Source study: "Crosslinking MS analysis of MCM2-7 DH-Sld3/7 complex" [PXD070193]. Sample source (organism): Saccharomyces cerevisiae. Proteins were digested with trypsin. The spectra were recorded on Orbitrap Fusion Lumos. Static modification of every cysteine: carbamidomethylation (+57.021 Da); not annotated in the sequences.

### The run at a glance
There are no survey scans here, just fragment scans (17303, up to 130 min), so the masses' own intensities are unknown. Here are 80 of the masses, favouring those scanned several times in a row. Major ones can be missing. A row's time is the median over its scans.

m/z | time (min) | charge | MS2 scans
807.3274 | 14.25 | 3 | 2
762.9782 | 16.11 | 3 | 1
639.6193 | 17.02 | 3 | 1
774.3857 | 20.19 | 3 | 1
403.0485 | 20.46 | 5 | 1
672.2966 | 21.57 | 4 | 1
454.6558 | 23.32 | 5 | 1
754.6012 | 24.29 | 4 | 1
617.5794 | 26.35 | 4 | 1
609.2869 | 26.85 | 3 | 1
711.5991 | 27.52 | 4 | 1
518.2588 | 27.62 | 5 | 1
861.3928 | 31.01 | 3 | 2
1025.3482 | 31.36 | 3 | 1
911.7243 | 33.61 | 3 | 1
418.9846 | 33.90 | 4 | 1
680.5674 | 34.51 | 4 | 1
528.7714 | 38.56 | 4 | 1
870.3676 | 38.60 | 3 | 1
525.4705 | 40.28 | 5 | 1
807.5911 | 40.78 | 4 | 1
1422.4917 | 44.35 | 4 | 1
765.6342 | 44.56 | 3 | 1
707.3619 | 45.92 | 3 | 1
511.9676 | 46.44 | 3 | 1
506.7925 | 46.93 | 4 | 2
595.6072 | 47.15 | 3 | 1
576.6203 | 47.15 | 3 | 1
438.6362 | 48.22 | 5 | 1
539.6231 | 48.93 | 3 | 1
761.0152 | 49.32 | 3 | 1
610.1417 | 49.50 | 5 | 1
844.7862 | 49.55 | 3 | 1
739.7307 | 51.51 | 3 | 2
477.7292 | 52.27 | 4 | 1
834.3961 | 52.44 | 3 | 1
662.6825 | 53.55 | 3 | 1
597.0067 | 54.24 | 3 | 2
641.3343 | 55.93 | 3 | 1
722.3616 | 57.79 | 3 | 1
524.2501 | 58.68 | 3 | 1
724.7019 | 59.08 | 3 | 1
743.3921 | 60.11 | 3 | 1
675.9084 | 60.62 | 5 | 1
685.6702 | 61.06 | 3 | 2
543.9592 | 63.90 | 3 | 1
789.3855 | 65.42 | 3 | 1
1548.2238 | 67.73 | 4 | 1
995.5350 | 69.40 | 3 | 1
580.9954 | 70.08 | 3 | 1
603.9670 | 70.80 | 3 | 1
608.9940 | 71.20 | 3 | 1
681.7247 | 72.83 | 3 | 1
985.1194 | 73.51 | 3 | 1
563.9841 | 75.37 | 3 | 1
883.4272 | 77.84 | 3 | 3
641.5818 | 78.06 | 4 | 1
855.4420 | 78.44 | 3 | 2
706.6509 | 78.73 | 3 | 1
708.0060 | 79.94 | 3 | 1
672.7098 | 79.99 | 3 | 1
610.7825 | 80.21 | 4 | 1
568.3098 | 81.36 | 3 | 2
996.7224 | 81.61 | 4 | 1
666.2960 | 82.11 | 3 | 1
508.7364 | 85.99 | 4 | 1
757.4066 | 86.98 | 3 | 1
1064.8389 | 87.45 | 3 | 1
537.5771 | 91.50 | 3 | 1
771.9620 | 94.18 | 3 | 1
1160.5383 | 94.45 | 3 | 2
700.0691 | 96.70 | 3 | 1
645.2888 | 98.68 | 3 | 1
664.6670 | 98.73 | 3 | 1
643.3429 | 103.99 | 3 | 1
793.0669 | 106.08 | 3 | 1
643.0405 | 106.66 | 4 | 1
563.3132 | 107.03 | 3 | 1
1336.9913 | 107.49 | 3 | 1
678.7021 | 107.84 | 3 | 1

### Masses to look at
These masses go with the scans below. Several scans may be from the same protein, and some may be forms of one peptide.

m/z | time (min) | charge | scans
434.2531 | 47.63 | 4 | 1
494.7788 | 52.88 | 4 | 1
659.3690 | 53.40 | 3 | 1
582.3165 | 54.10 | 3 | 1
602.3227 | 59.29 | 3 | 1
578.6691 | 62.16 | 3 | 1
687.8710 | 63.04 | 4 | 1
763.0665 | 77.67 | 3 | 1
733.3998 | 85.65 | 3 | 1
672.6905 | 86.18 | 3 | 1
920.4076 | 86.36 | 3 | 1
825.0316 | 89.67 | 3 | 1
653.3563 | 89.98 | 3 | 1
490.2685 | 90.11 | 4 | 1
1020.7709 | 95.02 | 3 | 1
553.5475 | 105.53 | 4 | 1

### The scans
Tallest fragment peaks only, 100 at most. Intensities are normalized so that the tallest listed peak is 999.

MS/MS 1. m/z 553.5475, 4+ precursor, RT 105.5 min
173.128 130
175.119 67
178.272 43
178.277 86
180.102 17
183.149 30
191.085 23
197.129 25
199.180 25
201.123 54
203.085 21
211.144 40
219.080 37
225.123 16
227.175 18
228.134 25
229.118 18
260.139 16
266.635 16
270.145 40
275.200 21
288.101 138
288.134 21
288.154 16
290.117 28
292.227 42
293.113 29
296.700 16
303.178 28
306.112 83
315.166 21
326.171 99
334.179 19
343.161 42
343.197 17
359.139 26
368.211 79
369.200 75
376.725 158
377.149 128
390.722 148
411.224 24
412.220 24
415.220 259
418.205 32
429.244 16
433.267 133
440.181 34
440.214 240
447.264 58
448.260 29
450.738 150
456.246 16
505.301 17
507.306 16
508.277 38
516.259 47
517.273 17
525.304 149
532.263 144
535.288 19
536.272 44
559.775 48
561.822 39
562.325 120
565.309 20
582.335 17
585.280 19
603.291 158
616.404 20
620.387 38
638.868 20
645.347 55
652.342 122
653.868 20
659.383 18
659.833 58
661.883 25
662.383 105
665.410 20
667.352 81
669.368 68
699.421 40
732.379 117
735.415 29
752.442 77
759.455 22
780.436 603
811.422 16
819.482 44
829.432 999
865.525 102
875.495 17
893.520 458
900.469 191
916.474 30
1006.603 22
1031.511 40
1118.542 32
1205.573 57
Assignments:
mz,ion
173.13,internal-IS-28
175.12,y1
191.09,internal-SM-28
199.18,internal-II-28
201.12,internal-IS
203.09,internal-MA
219.08,internal-SM
227.18,internal-II
266.64,y4^2
270.15,internal-ISS-18
288.10,internal-SSM-18
288.15,internal-ISS
290.12,internal-SMA
306.11,internal-SSM
334.18,internal-IYG
369.20,y3
377.15,internal-SSMA
390.72,b7^2
415.22,y7^2
447.26,b8^2
450.74,y8^2
516.26,y9^2
532.26,y4
559.78,y10^2
603.29,y11^2
645.35,y5
652.34,b6
659.83,y12^2
732.38,y6
752.44,a7
780.44,b7
811.42,y7-18
829.43,y7
865.53,a8
893.52,b8
900.47,y8
1006.60,b9
1031.51,y9
1118.54,y10
1205.57,y11
Peptide call: DRGIID(-18.01)KIISSMAPSIYGHR
Estimated probability: 0.45
Other candidates: D(-18.01)RGIIDKIISSMAPSIYGHR (confidence 0.40); something else (confidence 0.15)
From: DNA replication licensing factor MCM2 (MCM2, P29469)

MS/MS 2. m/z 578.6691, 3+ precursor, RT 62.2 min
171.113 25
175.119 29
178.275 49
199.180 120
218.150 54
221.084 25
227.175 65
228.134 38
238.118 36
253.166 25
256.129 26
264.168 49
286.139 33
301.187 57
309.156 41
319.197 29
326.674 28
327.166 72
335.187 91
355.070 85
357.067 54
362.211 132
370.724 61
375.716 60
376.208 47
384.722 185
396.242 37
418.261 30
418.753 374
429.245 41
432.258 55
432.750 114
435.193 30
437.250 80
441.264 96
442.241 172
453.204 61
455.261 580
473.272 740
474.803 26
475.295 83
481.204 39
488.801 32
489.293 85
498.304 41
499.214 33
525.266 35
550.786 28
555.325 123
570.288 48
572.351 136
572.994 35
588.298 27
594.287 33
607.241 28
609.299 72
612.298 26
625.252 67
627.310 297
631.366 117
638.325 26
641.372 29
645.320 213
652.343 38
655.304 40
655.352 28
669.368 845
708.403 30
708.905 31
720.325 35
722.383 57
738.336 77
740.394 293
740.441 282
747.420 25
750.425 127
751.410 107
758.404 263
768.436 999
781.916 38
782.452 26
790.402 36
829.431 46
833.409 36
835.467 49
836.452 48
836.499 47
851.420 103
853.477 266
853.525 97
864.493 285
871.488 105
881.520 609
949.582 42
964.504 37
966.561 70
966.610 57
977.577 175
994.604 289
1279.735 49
Assignments: no assignments
Peptide call: unknown

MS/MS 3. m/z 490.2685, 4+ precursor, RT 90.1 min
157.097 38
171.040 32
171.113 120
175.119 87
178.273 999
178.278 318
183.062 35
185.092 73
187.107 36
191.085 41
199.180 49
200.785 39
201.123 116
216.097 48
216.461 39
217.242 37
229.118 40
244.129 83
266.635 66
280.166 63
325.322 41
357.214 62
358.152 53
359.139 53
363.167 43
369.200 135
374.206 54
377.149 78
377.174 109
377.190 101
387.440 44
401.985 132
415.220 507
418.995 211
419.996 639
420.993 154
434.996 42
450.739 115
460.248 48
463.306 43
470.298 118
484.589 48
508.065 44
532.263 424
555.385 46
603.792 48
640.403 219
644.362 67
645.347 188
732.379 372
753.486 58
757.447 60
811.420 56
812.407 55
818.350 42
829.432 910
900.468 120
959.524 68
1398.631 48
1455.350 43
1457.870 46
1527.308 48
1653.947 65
Assignments:
mz,ion
157.10,internal-PS-28
171.11,b2
175.12,y1
185.09,internal-PS
201.12,internal-IS
229.12,internal-ID
244.13,internal-DK
266.64,y4^2
357.21,internal-IDK
358.15,internal-YGH
369.20,y3
377.15,internal-SSMA
415.22,y7^2
450.74,y8^2
470.30,internal-IIDK
532.26,y4
640.40,b6
645.35,y5
732.38,y6
753.49,b7
811.42,y7-18
812.41,y7-17
829.43,y7
900.47,y8
Peptide call: GIIDKIISSMAPSIYGHR
Estimated probability: 0.99
From: DNA replication licensing factor MCM2 (MCM2, P29469)

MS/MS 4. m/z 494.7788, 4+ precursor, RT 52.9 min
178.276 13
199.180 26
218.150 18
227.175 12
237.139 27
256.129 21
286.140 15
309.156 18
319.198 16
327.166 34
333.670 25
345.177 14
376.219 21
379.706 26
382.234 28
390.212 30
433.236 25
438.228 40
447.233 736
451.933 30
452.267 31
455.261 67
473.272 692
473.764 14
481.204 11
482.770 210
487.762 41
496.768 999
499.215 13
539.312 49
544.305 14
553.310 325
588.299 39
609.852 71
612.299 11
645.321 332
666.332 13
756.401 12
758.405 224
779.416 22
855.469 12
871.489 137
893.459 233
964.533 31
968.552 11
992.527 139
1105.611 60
Assignments:
mz,ion
199.18,internal-LL-28
218.15,y2
227.18,internal-LL
237.14,y5^2
256.13,internal-PGT
286.14,y6-17^2
319.20,y3
327.17,internal-PGTA
333.67,b6^2
376.22,y4
379.71,y8^2
390.21,b7^2
438.23,b8-18^2
447.23,b8^2
455.26,y5-18
473.27,y5
487.76,b9-18^2
496.77,b9^2
544.31,b10-18^2
553.31,b10^2
588.30,y6
609.85,b11^2
645.32,y7
666.33,b6
758.41,y8
779.42,b7
871.49,y9
893.46,b8
964.53,a9
992.53,b9
1105.61,b10
Peptide call: HSIRGDINVLLLGDPGTAK
Estimated probability: 0.99
From: DNA replication licensing factor MCM2 (MCM2, P29469)

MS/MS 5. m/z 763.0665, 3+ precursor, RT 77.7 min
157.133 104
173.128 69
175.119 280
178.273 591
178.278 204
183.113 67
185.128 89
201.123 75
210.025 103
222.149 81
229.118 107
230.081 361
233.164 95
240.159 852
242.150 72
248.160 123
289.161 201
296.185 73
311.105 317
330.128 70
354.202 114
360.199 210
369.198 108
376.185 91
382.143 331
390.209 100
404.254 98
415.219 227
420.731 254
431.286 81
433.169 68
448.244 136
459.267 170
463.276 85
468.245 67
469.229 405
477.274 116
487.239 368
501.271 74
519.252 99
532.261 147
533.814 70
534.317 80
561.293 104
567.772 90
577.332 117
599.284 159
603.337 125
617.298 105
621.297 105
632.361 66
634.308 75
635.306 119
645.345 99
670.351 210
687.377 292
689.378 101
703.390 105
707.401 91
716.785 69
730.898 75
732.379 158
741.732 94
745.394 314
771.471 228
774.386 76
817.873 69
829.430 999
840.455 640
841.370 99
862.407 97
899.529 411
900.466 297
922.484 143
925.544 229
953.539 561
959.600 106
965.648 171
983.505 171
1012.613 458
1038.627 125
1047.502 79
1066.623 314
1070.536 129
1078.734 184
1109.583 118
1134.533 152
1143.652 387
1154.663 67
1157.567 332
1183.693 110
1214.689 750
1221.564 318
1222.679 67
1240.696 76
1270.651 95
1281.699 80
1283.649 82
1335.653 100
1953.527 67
Relative to scan 3, the neutral mass is about 329.13 Da heavier. Shared peaks include that scan's y1, y3, y4, y5, y6, y7, y7^2 and y8.
Assignments:
mz,ion
175.12,y1
369.20,y3
415.22,y7^2
420.73,b7^2
477.27,b8^2
532.26,y4
533.81,b9^2
534.32,b9^2 13C
567.77,y10^2
577.33,b10^2
645.35,y5
670.35,b6
732.38,y6
741.73,precursor-64^3
829.43,y7
840.46,b7
900.47,y8
925.54,a8
953.54,b8
983.51,y9-64
1038.63,a9
1047.50,y9
1066.62,b9
1070.54,y10-64
1134.53,y10
1157.57,y11-64
1221.56,y11
1222.68,b11-18
1240.70,b11
1270.65,y12-64
Peptide call: DRGIIDK(+42.01)IISSM(+15.99)APSIYGHR
Estimated probability: 0.90
From: DNA replication licensing factor MCM2 (MCM2, P29469)

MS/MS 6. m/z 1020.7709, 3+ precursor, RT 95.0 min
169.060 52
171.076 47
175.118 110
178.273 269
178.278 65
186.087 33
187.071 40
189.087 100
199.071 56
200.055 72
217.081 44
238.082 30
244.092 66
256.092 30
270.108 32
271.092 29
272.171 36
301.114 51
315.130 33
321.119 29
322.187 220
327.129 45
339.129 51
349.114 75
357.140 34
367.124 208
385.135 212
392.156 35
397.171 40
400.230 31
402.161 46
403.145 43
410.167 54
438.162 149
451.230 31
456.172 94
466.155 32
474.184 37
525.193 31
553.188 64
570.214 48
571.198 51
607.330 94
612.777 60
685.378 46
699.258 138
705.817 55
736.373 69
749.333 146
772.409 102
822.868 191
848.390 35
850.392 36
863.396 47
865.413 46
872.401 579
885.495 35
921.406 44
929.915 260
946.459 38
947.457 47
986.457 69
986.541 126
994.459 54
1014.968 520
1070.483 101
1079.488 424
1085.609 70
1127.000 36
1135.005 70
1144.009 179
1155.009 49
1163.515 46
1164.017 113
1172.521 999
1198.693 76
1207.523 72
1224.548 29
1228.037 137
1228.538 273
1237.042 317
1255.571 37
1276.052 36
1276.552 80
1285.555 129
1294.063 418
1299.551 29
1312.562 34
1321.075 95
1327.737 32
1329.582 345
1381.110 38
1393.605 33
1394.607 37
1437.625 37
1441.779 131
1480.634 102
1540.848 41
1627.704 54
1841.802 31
Assignments:
mz,ion
169.06,b2-18
175.12,y1
186.09,internal-AN
187.07,b2
189.09,internal-N(+0.98)T-28
199.07,internal-N(+0.98)T-18
217.08,internal-N(+0.98)T
244.09,internal-NE
301.11,internal-NEG
315.13,internal-ANE
322.19,y2
385.14,b4-18
402.16,internal-N(+0.98)TAN
403.15,b4
451.23,y3
456.17,b5-18
474.18,b5
570.21,b6-18
571.20,b6-17
607.33,y4
612.78,y9^2
699.26,b7-18
705.82,y10^2
736.37,y5
749.33,y11^2
822.87,y12^2
848.39,y6-17
863.40,y13-18^2
865.41,y6
872.40,y13^2
921.41,y14-17^2
929.92,y14^2
986.46,y15^2
994.46,y7
1014.97,y16^2
1070.48,y17-18^2
1079.49,y17^2
1135.01,y18-18^2
1144.01,y18^2
1163.52,y19-18^2
1164.02,y19-17^2
1172.52,y19^2
1207.52,y9-17
1224.55,y9
1228.04,y20-18^2
1228.54,y20-17^2
1237.04,y20^2
1285.56,y21-17^2
1294.06,y21^2
1321.08,y22-17^2
1329.58,y22^2
1393.61,y10-17
1394.61,y10-17 13C
1437.63,y24^2
1480.63,y11-17
1627.70,y12-17
1841.80,y14-17
Peptide call: EGN(+0.98)TANEGEEGLDVFSWTEEEEREFR
Estimated probability: 0.70
Other candidates: something else (confidence 0.30)
From: DNA replication licensing factor MCM2 (MCM2, P29469), if the peptide is right

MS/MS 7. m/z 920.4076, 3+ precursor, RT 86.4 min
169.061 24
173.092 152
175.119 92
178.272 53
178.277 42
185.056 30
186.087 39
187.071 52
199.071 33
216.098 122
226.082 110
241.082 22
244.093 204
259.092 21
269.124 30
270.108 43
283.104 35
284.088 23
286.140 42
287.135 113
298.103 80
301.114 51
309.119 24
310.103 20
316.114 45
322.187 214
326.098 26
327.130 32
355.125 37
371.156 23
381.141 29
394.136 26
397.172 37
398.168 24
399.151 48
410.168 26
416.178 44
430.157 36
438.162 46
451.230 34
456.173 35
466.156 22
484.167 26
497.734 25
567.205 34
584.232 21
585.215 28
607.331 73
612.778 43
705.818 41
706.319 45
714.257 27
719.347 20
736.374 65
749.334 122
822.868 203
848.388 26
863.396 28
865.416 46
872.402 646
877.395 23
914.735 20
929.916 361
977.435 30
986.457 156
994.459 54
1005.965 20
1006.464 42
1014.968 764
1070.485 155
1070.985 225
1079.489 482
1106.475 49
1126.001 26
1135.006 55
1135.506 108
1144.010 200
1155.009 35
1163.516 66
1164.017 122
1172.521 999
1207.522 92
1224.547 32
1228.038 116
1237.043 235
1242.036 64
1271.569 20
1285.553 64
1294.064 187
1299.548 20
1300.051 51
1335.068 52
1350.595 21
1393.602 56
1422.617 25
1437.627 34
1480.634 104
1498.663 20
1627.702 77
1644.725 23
Assignments:
mz,ion
169.06,internal-EG-18
173.09,b2
175.12,y1
186.09,internal-AN
187.07,internal-EG
216.10,internal-NE-28
226.08,internal-NE-18
241.08,internal-EE-18
244.09,internal-NE
259.09,internal-EE
269.12,b3-18
270.11,b3-17
283.10,internal-NEG-18
286.14,internal-GLD
287.14,b3
298.10,internal-EGE-18
301.11,internal-NEG
316.11,internal-EGE
322.19,y2
398.17,b4-18
399.15,b4-17
416.18,b4
430.16,internal-NEGE
451.23,y3
456.17,b5-17
497.73,y7^2
584.23,b6-18
585.22,b6-17
607.33,y4
612.78,y9^2
705.82,y10^2
706.32,y10^2 13C
714.26,b7-17
719.35,y5-17
736.37,y5
749.33,y11^2
822.87,y12^2
848.39,y6-17
863.40,y13-18^2
865.42,y6
872.40,y13^2
914.74,precursor-17^3
929.92,y14^2
977.44,y7-17
986.46,y15^2
994.46,y7
1005.97,y16-18^2
1006.46,y16-17^2
1014.97,y16^2
1070.49,y17-18^2
1070.99,y17-17^2
1079.49,y17^2
1106.48,y8-17
1135.01,y18-18^2
1135.51,y18-17^2
1144.01,y18^2
1163.52,y19-18^2
1164.02,y19-17^2
1172.52,y19^2
1207.52,y9-17
1224.55,y9
1228.04,y20-18^2
1237.04,y20^2
1285.55,y21-17^2
1294.06,y21^2
1393.60,y10-17
1480.63,y11-17
1627.70,y12-17
1644.73,y12
Peptide call: TANEGEEGLDVFSWTEEEEREFR
Estimated probability: 0.99
From: DNA replication licensing factor MCM2 (MCM2, P29469)

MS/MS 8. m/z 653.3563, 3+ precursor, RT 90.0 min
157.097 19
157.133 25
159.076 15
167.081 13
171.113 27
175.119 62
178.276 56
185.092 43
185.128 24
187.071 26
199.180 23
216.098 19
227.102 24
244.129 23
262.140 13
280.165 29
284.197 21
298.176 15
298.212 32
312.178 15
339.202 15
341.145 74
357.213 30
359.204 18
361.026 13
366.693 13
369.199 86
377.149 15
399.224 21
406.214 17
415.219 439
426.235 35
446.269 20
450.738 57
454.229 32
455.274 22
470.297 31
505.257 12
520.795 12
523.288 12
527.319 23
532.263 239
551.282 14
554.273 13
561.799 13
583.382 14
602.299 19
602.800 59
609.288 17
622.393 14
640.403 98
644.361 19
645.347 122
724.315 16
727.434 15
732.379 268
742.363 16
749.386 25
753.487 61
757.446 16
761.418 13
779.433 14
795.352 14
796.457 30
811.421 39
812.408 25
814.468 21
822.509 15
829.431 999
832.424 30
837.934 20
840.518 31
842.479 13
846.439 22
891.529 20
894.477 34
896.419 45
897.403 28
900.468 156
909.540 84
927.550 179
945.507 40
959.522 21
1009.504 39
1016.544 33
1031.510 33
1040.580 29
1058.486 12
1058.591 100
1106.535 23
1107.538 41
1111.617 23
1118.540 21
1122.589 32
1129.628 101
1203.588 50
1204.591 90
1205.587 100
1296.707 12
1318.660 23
The same neutral mass as scan 3, in a different charge state and at about the same time. Shared peaks include that scan's y3, y4, y5, y6, y7, y7^2, y8 and y8^2.
Assignments:
mz,ion
157.10,internal-PS-28
167.08,internal-PS-18
171.11,b2
175.12,y1
185.09,internal-PS
244.13,internal-DK
280.17,internal-PSI-18
284.20,b3
298.18,internal-PSI
312.18,y2
357.21,internal-IDK
366.69,y6^2
369.20,y3
377.15,internal-SSMA
399.22,b4
406.21,y7-18^2
415.22,y7^2
450.74,y8^2
455.27,b9-18^2
470.30,internal-IIDK
520.80,b10-18^2
527.32,b5
532.26,y4
622.39,b6-18
640.40,b6
645.35,y5
732.38,y6
753.49,b7
811.42,y7-18
812.41,y7-17
822.51,b8-18
829.43,y7
837.93,y15^2
840.52,b8
894.48,y16^2
900.47,y8
909.54,b9-18
927.55,b9
1031.51,y9
1040.58,b10-18
1058.59,b10
1111.62,b11-18
1118.54,y10
1129.63,b11
1318.66,y12
Peptide call: GIIDKIISSMAPSIYGHR
Estimated probability: 0.99
From: DNA replication licensing factor MCM2 (MCM2, P29469)
Further peaks fit a co-eluting peptide: DAIPENLPPLTADFAEDK, charge 3, m/z 652.66; its peaks: b2 187.07, y2 262.14, y5 609.29, y6 724.32, y7 795.35, y10 1106.54, y11 1203.59

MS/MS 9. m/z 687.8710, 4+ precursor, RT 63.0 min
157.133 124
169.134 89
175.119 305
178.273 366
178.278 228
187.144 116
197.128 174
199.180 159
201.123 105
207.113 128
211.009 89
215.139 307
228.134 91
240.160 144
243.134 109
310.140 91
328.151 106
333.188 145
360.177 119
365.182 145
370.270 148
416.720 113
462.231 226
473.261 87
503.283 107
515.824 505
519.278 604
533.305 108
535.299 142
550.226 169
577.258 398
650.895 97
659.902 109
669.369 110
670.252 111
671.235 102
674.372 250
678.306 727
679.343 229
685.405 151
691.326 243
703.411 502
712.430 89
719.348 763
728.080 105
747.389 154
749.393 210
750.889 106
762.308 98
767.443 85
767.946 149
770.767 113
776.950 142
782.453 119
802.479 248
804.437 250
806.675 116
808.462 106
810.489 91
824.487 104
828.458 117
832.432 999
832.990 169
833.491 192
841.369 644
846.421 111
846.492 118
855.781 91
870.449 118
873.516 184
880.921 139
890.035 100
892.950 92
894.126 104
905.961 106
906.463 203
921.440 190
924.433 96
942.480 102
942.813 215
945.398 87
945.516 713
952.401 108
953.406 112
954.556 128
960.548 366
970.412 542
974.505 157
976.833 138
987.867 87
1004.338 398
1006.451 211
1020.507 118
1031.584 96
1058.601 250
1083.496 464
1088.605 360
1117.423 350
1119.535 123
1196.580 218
Assignments:
mz,ion
175.12,y1
533.31,y5
685.41,y7-18
703.41,y7
802.48,y8
873.52,y9
960.55,y10
1031.58,y11
1088.61,y12
Peptide call: YVEKTAHRAVFATGQGASAVGLTASVR via the M+1 peak
Estimated probability: 0.90
From: DNA replication licensing factor MCM2 (MCM2, P29469)

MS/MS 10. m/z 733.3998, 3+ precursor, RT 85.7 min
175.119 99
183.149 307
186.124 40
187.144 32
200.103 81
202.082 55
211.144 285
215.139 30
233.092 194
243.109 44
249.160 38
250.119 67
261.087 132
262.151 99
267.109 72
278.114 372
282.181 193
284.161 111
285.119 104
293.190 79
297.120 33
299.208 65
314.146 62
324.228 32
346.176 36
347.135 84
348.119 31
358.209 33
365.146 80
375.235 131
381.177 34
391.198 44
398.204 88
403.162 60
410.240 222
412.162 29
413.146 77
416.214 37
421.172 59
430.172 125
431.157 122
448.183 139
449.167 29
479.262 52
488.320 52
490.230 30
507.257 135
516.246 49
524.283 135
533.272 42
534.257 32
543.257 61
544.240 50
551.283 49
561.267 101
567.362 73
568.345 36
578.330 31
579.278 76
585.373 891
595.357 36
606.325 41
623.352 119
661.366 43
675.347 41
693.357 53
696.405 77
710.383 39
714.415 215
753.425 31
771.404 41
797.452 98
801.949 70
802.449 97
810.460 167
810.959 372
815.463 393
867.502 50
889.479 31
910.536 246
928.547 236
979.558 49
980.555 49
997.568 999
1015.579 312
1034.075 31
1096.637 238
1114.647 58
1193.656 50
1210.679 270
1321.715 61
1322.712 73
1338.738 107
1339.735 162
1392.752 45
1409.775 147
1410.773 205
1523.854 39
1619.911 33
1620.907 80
Assignments: no assignments
Peptide call: no reliable match

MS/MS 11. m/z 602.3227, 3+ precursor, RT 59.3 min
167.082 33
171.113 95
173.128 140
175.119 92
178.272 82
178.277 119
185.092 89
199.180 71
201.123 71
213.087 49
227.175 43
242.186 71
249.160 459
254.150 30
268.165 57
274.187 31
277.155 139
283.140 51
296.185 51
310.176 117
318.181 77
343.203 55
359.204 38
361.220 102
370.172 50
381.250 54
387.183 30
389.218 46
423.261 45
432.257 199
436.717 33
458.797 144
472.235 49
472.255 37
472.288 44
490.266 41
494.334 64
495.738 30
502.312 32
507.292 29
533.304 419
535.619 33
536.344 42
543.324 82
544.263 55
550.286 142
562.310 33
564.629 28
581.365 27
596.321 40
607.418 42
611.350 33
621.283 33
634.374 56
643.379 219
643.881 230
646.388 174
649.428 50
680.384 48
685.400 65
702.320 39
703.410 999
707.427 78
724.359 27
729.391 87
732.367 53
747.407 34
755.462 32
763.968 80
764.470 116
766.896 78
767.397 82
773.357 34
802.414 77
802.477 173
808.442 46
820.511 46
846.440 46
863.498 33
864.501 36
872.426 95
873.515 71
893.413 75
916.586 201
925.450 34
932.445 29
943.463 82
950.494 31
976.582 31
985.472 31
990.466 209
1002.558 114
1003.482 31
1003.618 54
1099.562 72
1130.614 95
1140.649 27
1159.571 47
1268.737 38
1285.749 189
Assignments: no assignments
Peptide call: unidentified

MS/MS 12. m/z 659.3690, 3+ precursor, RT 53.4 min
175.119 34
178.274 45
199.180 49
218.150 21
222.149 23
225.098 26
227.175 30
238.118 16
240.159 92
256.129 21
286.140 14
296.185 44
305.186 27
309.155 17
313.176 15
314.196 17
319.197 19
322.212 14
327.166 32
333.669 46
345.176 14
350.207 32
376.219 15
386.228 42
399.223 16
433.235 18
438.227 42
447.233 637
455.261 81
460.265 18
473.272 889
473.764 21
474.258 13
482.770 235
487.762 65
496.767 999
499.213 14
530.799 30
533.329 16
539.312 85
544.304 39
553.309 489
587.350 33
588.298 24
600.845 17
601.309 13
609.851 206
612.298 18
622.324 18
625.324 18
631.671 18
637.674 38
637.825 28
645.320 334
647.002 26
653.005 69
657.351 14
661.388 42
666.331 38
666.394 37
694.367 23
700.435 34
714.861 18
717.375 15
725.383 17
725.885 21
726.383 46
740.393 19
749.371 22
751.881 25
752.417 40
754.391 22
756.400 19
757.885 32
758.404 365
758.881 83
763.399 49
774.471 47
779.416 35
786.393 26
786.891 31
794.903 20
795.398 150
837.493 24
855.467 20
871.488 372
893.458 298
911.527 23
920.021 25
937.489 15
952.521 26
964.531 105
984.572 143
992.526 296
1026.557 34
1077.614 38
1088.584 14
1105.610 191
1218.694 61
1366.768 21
The same neutral mass as scan 4, in a different charge state. Recurring here: scan 4's y2, y3, y4, y5, y6, y7, y8 and y9.
Assignments:
mz,ion
199.18,internal-LL-28
218.15,y2
225.10,b2
227.18,internal-LL
238.12,internal-PGT-18
256.13,internal-PGT
286.14,y6-17^2
319.20,y3
327.17,internal-PGTA
333.67,b6^2
376.22,y4
399.22,internal-LLGD
438.23,b8-18^2
447.23,b8^2
455.26,y5-18
473.27,y5
487.76,b9-18^2
496.77,b9^2
544.30,b10-18^2
553.31,b10^2
588.30,y6
600.85,b11-18^2
609.85,b11^2
645.32,y7
666.33,b6
666.39,b12^2
740.39,y8-18
752.42,b14^2
758.40,y8
779.42,b7
871.49,y9
893.46,b8
920.02,y18^2
964.53,a9
984.57,y10
992.53,b9
1077.61,a10
1088.58,b10-17
1105.61,b10
1218.69,b11
Peptide call: HSIRGDINVLLLGDPGTAK
Estimated probability: 0.99
From: DNA replication licensing factor MCM2 (MCM2, P29469)

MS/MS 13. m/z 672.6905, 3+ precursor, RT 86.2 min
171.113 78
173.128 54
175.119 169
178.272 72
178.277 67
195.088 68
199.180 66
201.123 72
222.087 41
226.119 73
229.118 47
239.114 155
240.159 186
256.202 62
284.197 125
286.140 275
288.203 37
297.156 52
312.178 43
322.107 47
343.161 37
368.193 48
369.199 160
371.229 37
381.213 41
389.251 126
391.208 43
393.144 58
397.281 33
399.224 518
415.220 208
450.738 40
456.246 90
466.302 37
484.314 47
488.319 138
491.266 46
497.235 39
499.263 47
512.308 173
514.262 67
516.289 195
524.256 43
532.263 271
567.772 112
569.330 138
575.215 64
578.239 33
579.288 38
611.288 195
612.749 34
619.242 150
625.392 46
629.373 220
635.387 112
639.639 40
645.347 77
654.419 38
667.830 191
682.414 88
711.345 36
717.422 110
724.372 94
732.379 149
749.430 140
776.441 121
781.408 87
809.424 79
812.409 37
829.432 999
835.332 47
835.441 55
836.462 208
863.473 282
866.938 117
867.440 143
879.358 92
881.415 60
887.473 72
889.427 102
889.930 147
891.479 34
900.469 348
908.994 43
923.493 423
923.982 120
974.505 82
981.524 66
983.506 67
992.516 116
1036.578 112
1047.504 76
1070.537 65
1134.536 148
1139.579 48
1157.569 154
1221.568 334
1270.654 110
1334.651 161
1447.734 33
Compared with scan 5, the neutral mass is about 271.13 Da lighter. Recurring here: scan 5's y6, y7, y7^2, y8, y9, y10, y10^2 and y11. Shifted by that mass: that scan's b6 to 399.22 (b4 here), b7 to 569.33 (b5 here), b8 to 682.41 (b6 here).
Assignments:
mz,ion
171.11,b2
173.13,internal-IS-28
175.12,y1
195.09,internal-GH
201.12,internal-IS
229.12,internal-ID
256.20,a3
284.20,b3
286.14,internal-DK(+42.01)
312.18,y2
322.11,internal-SSM(+15.99)
369.20,y3
371.23,a4
381.21,b4-18
389.25,b7-18^2
393.14,internal-SSM(+15.99)A
397.28,internal-K(+42.01)II
399.22,b4
415.22,y7^2
450.74,y8^2
484.31,internal-K(+42.01)IIS
512.31,internal-IIDK(+42.01)
524.26,y9^2
532.26,y4
567.77,y10^2
569.33,b5
579.29,y11-64^2
611.29,y11^2
645.35,y5
654.42,a6
667.83,y12^2
682.41,b6
724.37,y13^2
732.38,y6
809.42,y14^2
812.41,y7-17
829.43,y7
866.94,y15^2
867.44,y15^2 13C
900.47,y8
983.51,y9-64
1047.50,y9
1070.54,y10-64
1134.54,y10
1157.57,y11-64
1221.57,y11
1270.65,y12-64
1334.65,y12
1447.73,y13
Peptide call: GIIDK(+42.01)IISSM(+15.99)APSIYGHR
Estimated probability: 0.90
From: DNA replication licensing factor MCM2 (MCM2, P29469)

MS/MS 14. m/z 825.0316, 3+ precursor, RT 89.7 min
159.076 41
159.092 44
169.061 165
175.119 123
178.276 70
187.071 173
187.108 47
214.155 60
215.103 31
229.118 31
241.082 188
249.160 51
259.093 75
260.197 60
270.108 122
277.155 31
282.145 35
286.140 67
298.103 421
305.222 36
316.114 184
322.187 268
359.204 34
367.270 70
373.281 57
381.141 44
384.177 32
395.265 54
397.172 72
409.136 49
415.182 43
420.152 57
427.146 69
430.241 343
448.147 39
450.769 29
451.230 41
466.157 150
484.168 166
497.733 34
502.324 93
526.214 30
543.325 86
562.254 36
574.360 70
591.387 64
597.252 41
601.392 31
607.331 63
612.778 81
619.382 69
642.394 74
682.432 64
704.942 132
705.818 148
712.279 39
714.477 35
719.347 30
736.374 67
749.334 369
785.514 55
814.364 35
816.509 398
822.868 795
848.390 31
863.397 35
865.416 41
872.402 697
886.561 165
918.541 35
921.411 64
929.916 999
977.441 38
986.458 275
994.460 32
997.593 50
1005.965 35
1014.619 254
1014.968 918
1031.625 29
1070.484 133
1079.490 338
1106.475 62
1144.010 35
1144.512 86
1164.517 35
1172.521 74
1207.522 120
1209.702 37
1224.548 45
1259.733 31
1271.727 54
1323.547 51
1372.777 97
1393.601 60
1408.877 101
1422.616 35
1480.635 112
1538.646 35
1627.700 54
Compared with scan 7, this peptide measures about 286.13 Da lighter. The peaks in common include scan 7's y12^2, y13^2, y14^2, y15^2, y16^2, y17^2, y18^2 and y19^2.
Assignments:
mz,ion
159.08,a2
159.09,W immonium
169.06,b2-18
175.12,y1
187.07,b2
187.11,internal-DV-28
215.10,internal-DV
229.12,internal-LD
241.08,internal-EE-18
259.09,internal-EE
286.14,internal-GLD
298.10,b3-18
316.11,b3
322.19,y2
415.18,internal-EGLD
427.15,b4-18
451.23,y3
484.17,b5-18
497.73,y7^2
562.25,y8^2
597.25,b6-18
607.33,y4
612.78,y9^2
705.82,y10^2
712.28,b7-18
719.35,y5-17
736.37,y5
749.33,y11^2
822.87,y12^2
848.39,y6-17
863.40,y13-18^2
865.42,y6
872.40,y13^2
929.92,y14^2
977.44,y7-17
986.46,y15^2
994.46,y7
1005.97,y16-18^2
1014.97,y16^2
1070.48,y17-18^2
1079.49,y17^2
1106.48,y8-17
1144.01,y18^2
1144.51,y18^2 13C
1172.52,y19^2
1207.52,y9-17
1224.55,y9
1393.60,y10-17
1480.64,y11-17
1627.70,y12-17
Peptide call: EGEEGLDVFSWTEEEEREFR
Estimated probability: 0.99
From: DNA replication licensing factor MCM2 (MCM2, P29469)

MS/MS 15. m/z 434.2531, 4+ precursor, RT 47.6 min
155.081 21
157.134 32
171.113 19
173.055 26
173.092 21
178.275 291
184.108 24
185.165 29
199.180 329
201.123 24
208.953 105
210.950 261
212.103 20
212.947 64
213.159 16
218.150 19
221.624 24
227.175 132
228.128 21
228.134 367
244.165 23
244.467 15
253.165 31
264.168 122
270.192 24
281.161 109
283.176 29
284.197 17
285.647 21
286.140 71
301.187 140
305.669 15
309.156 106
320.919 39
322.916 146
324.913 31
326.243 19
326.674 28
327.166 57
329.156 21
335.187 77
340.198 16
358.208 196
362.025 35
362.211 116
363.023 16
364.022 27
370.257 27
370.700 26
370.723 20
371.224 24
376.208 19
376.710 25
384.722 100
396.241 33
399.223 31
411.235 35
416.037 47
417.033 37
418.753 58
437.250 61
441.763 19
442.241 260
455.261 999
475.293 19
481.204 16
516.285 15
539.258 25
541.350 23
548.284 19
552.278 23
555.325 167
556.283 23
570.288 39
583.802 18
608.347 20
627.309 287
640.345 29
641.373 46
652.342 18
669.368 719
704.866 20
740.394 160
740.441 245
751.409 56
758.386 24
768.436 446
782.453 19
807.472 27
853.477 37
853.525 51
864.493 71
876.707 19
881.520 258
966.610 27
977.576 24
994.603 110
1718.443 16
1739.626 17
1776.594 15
Assignments:
mz,ion
155.08,internal-PG
171.11,internal-LG
173.06,internal-GD
185.17,internal-VL-28
199.18,internal-LL-28
201.12,y2-17
212.10,internal-GT(-18.01)A
213.16,internal-VL
218.15,y2
221.62,b4^2
227.18,internal-LL
228.13,y5^2
253.17,b2-17
270.19,b2
283.18,y3-18
284.20,internal-LLG
285.65,y6^2
286.14,internal-GDI
301.19,y3
309.16,internal-PGT(-18.01)A
326.24,internal-VLL
326.67,b6-17^2
329.16,internal-RGD
335.19,b6^2
340.20,y4-18
358.21,y4
370.70,y8^2
376.21,b7-17^2
384.72,b7^2
399.22,internal-LLGD
437.25,y5-18
442.24,b4
455.26,y5
552.28,y6-18
555.33,b5
570.29,y6
627.31,y7
641.37,a6
652.34,b6-17
669.37,b6
740.39,y8
740.44,a7
751.41,b7-17
768.44,b7
853.48,y9
853.53,a8
864.49,b8-17
881.52,b8
966.61,a9
977.58,b9-17
994.60,b9
Peptide call: LRGDINVLLLGDPGT(-18.01)AK
Estimated probability: 0.45
Other candidates: IRGDINVLLLGDPGT(-18.01)AK (confidence 0.45)
From: DNA replication licensing factor MCM2 (MCM2, P29469) (or a close relative)

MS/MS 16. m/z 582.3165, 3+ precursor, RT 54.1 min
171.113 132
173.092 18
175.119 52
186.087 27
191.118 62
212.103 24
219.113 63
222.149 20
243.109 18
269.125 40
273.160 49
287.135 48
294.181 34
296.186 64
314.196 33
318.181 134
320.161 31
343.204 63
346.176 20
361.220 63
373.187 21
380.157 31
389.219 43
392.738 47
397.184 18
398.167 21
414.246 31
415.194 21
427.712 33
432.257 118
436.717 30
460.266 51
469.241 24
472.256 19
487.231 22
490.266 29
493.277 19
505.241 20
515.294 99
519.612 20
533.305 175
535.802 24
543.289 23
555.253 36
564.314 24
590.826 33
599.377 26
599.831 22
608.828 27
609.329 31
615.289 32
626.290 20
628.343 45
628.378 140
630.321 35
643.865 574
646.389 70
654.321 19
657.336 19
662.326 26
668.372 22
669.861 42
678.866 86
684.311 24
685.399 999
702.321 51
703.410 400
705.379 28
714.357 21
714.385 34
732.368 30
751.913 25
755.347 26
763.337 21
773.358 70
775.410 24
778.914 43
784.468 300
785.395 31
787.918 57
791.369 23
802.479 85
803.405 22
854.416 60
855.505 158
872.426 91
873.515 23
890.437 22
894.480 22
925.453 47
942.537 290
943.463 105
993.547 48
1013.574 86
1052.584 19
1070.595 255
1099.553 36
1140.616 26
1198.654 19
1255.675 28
Assignments:
mz,ion
171.11,b2
173.09,internal-AT
175.12,y1
186.09,internal-GQ
191.12,internal-FA-28
212.10,internal-AS(-18.01)A
219.11,internal-FA
243.11,internal-GQG
269.13,internal-GAS(-18.01)A
287.14,internal-TGQ
318.18,b3
320.16,internal-FAT
361.22,y3
389.22,b4
392.74,y8-18^2
414.25,y4-18
432.26,y4
472.26,b5-18
490.27,b5
515.29,y5-18
533.31,y5
535.80,y12^2
590.83,y13-18^2
599.83,y13^2
628.34,y14^2
628.38,y6-18
646.39,y6
657.34,b7-18
669.86,y15-18^2
678.87,y15^2
685.40,y7-18
703.41,y7
705.38,y16-18^2
714.36,b8-18
714.39,y16^2
732.37,b8
775.41,a9
778.91,y17-18^2
784.47,y8-18
785.40,b9-18
787.92,y17^2
802.48,y8
803.41,b9
854.42,b10-18
855.51,y9-18
872.43,b10
873.52,y9
925.45,b11-18
942.54,y10
943.46,b11
1013.57,y11
1052.58,y12-18
1070.60,y12
1099.55,b13
1198.65,y13
1255.68,y14
Peptide call: AVFATGQGAS(-18.01)AVGLTASVR
Estimated probability: 0.70
Other candidates: AVFATGQGASAVGLT(-18.01)ASVR (confidence 0.10); something else (confidence 0.20)
From: DNA replication licensing factor MCM2 (MCM2, P29469), if the peptide is right

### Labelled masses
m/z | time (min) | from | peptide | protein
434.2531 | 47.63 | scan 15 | LRGDINVLLLGDPGT(-18.01)AK (I or L uncertain) | MCM2 (or a close relative)
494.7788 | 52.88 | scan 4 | HSIRGDINVLLLGDPGTAK | MCM2
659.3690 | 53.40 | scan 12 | HSIRGDINVLLLGDPGTAK | MCM2
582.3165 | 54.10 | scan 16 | AVFATGQGAS(-18.01)AVGLTASVR (uncertain) | MCM2, if the peptide is right
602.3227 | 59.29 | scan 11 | no label | -
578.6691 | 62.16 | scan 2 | no label | -
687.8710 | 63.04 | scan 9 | YVEKTAHRAVFATGQGASAVGLTASVR via the M+1 peak | MCM2
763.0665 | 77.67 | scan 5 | DRGIIDK(+42.01)IISSM(+15.99)APSIYGHR | MCM2
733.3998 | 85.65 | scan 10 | no label | -
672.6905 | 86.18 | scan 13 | GIIDK(+42.01)IISSM(+15.99)APSIYGHR | MCM2
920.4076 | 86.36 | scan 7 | TANEGEEGLDVFSWTEEEEREFR | MCM2
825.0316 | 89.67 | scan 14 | EGEEGLDVFSWTEEEEREFR | MCM2
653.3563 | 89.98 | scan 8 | GIIDKIISSMAPSIYGHR | MCM2
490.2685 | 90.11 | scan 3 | GIIDKIISSMAPSIYGHR | MCM2
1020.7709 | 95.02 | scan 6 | EGN(+0.98)TANEGEEGLDVFSWTEEEEREFR (uncertain) | MCM2, if the peptide is right
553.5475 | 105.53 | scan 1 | DRGIID(-18.01)KIISSMAPSIYGHR (site uncertain) | MCM2

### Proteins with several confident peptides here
- Scans 1, 3, 4, 5, 7, 8, 9, 12, 13, 14 and 15: 7 peptides of DNA replication licensing factor MCM2 (MCM2, P29469). These scans cover residues 463-485, 490-509, 531-549 and 555-581 of its 868 residues. 1 of the peptides could also come from a close relative. Scans 6 and 16 may belong here too.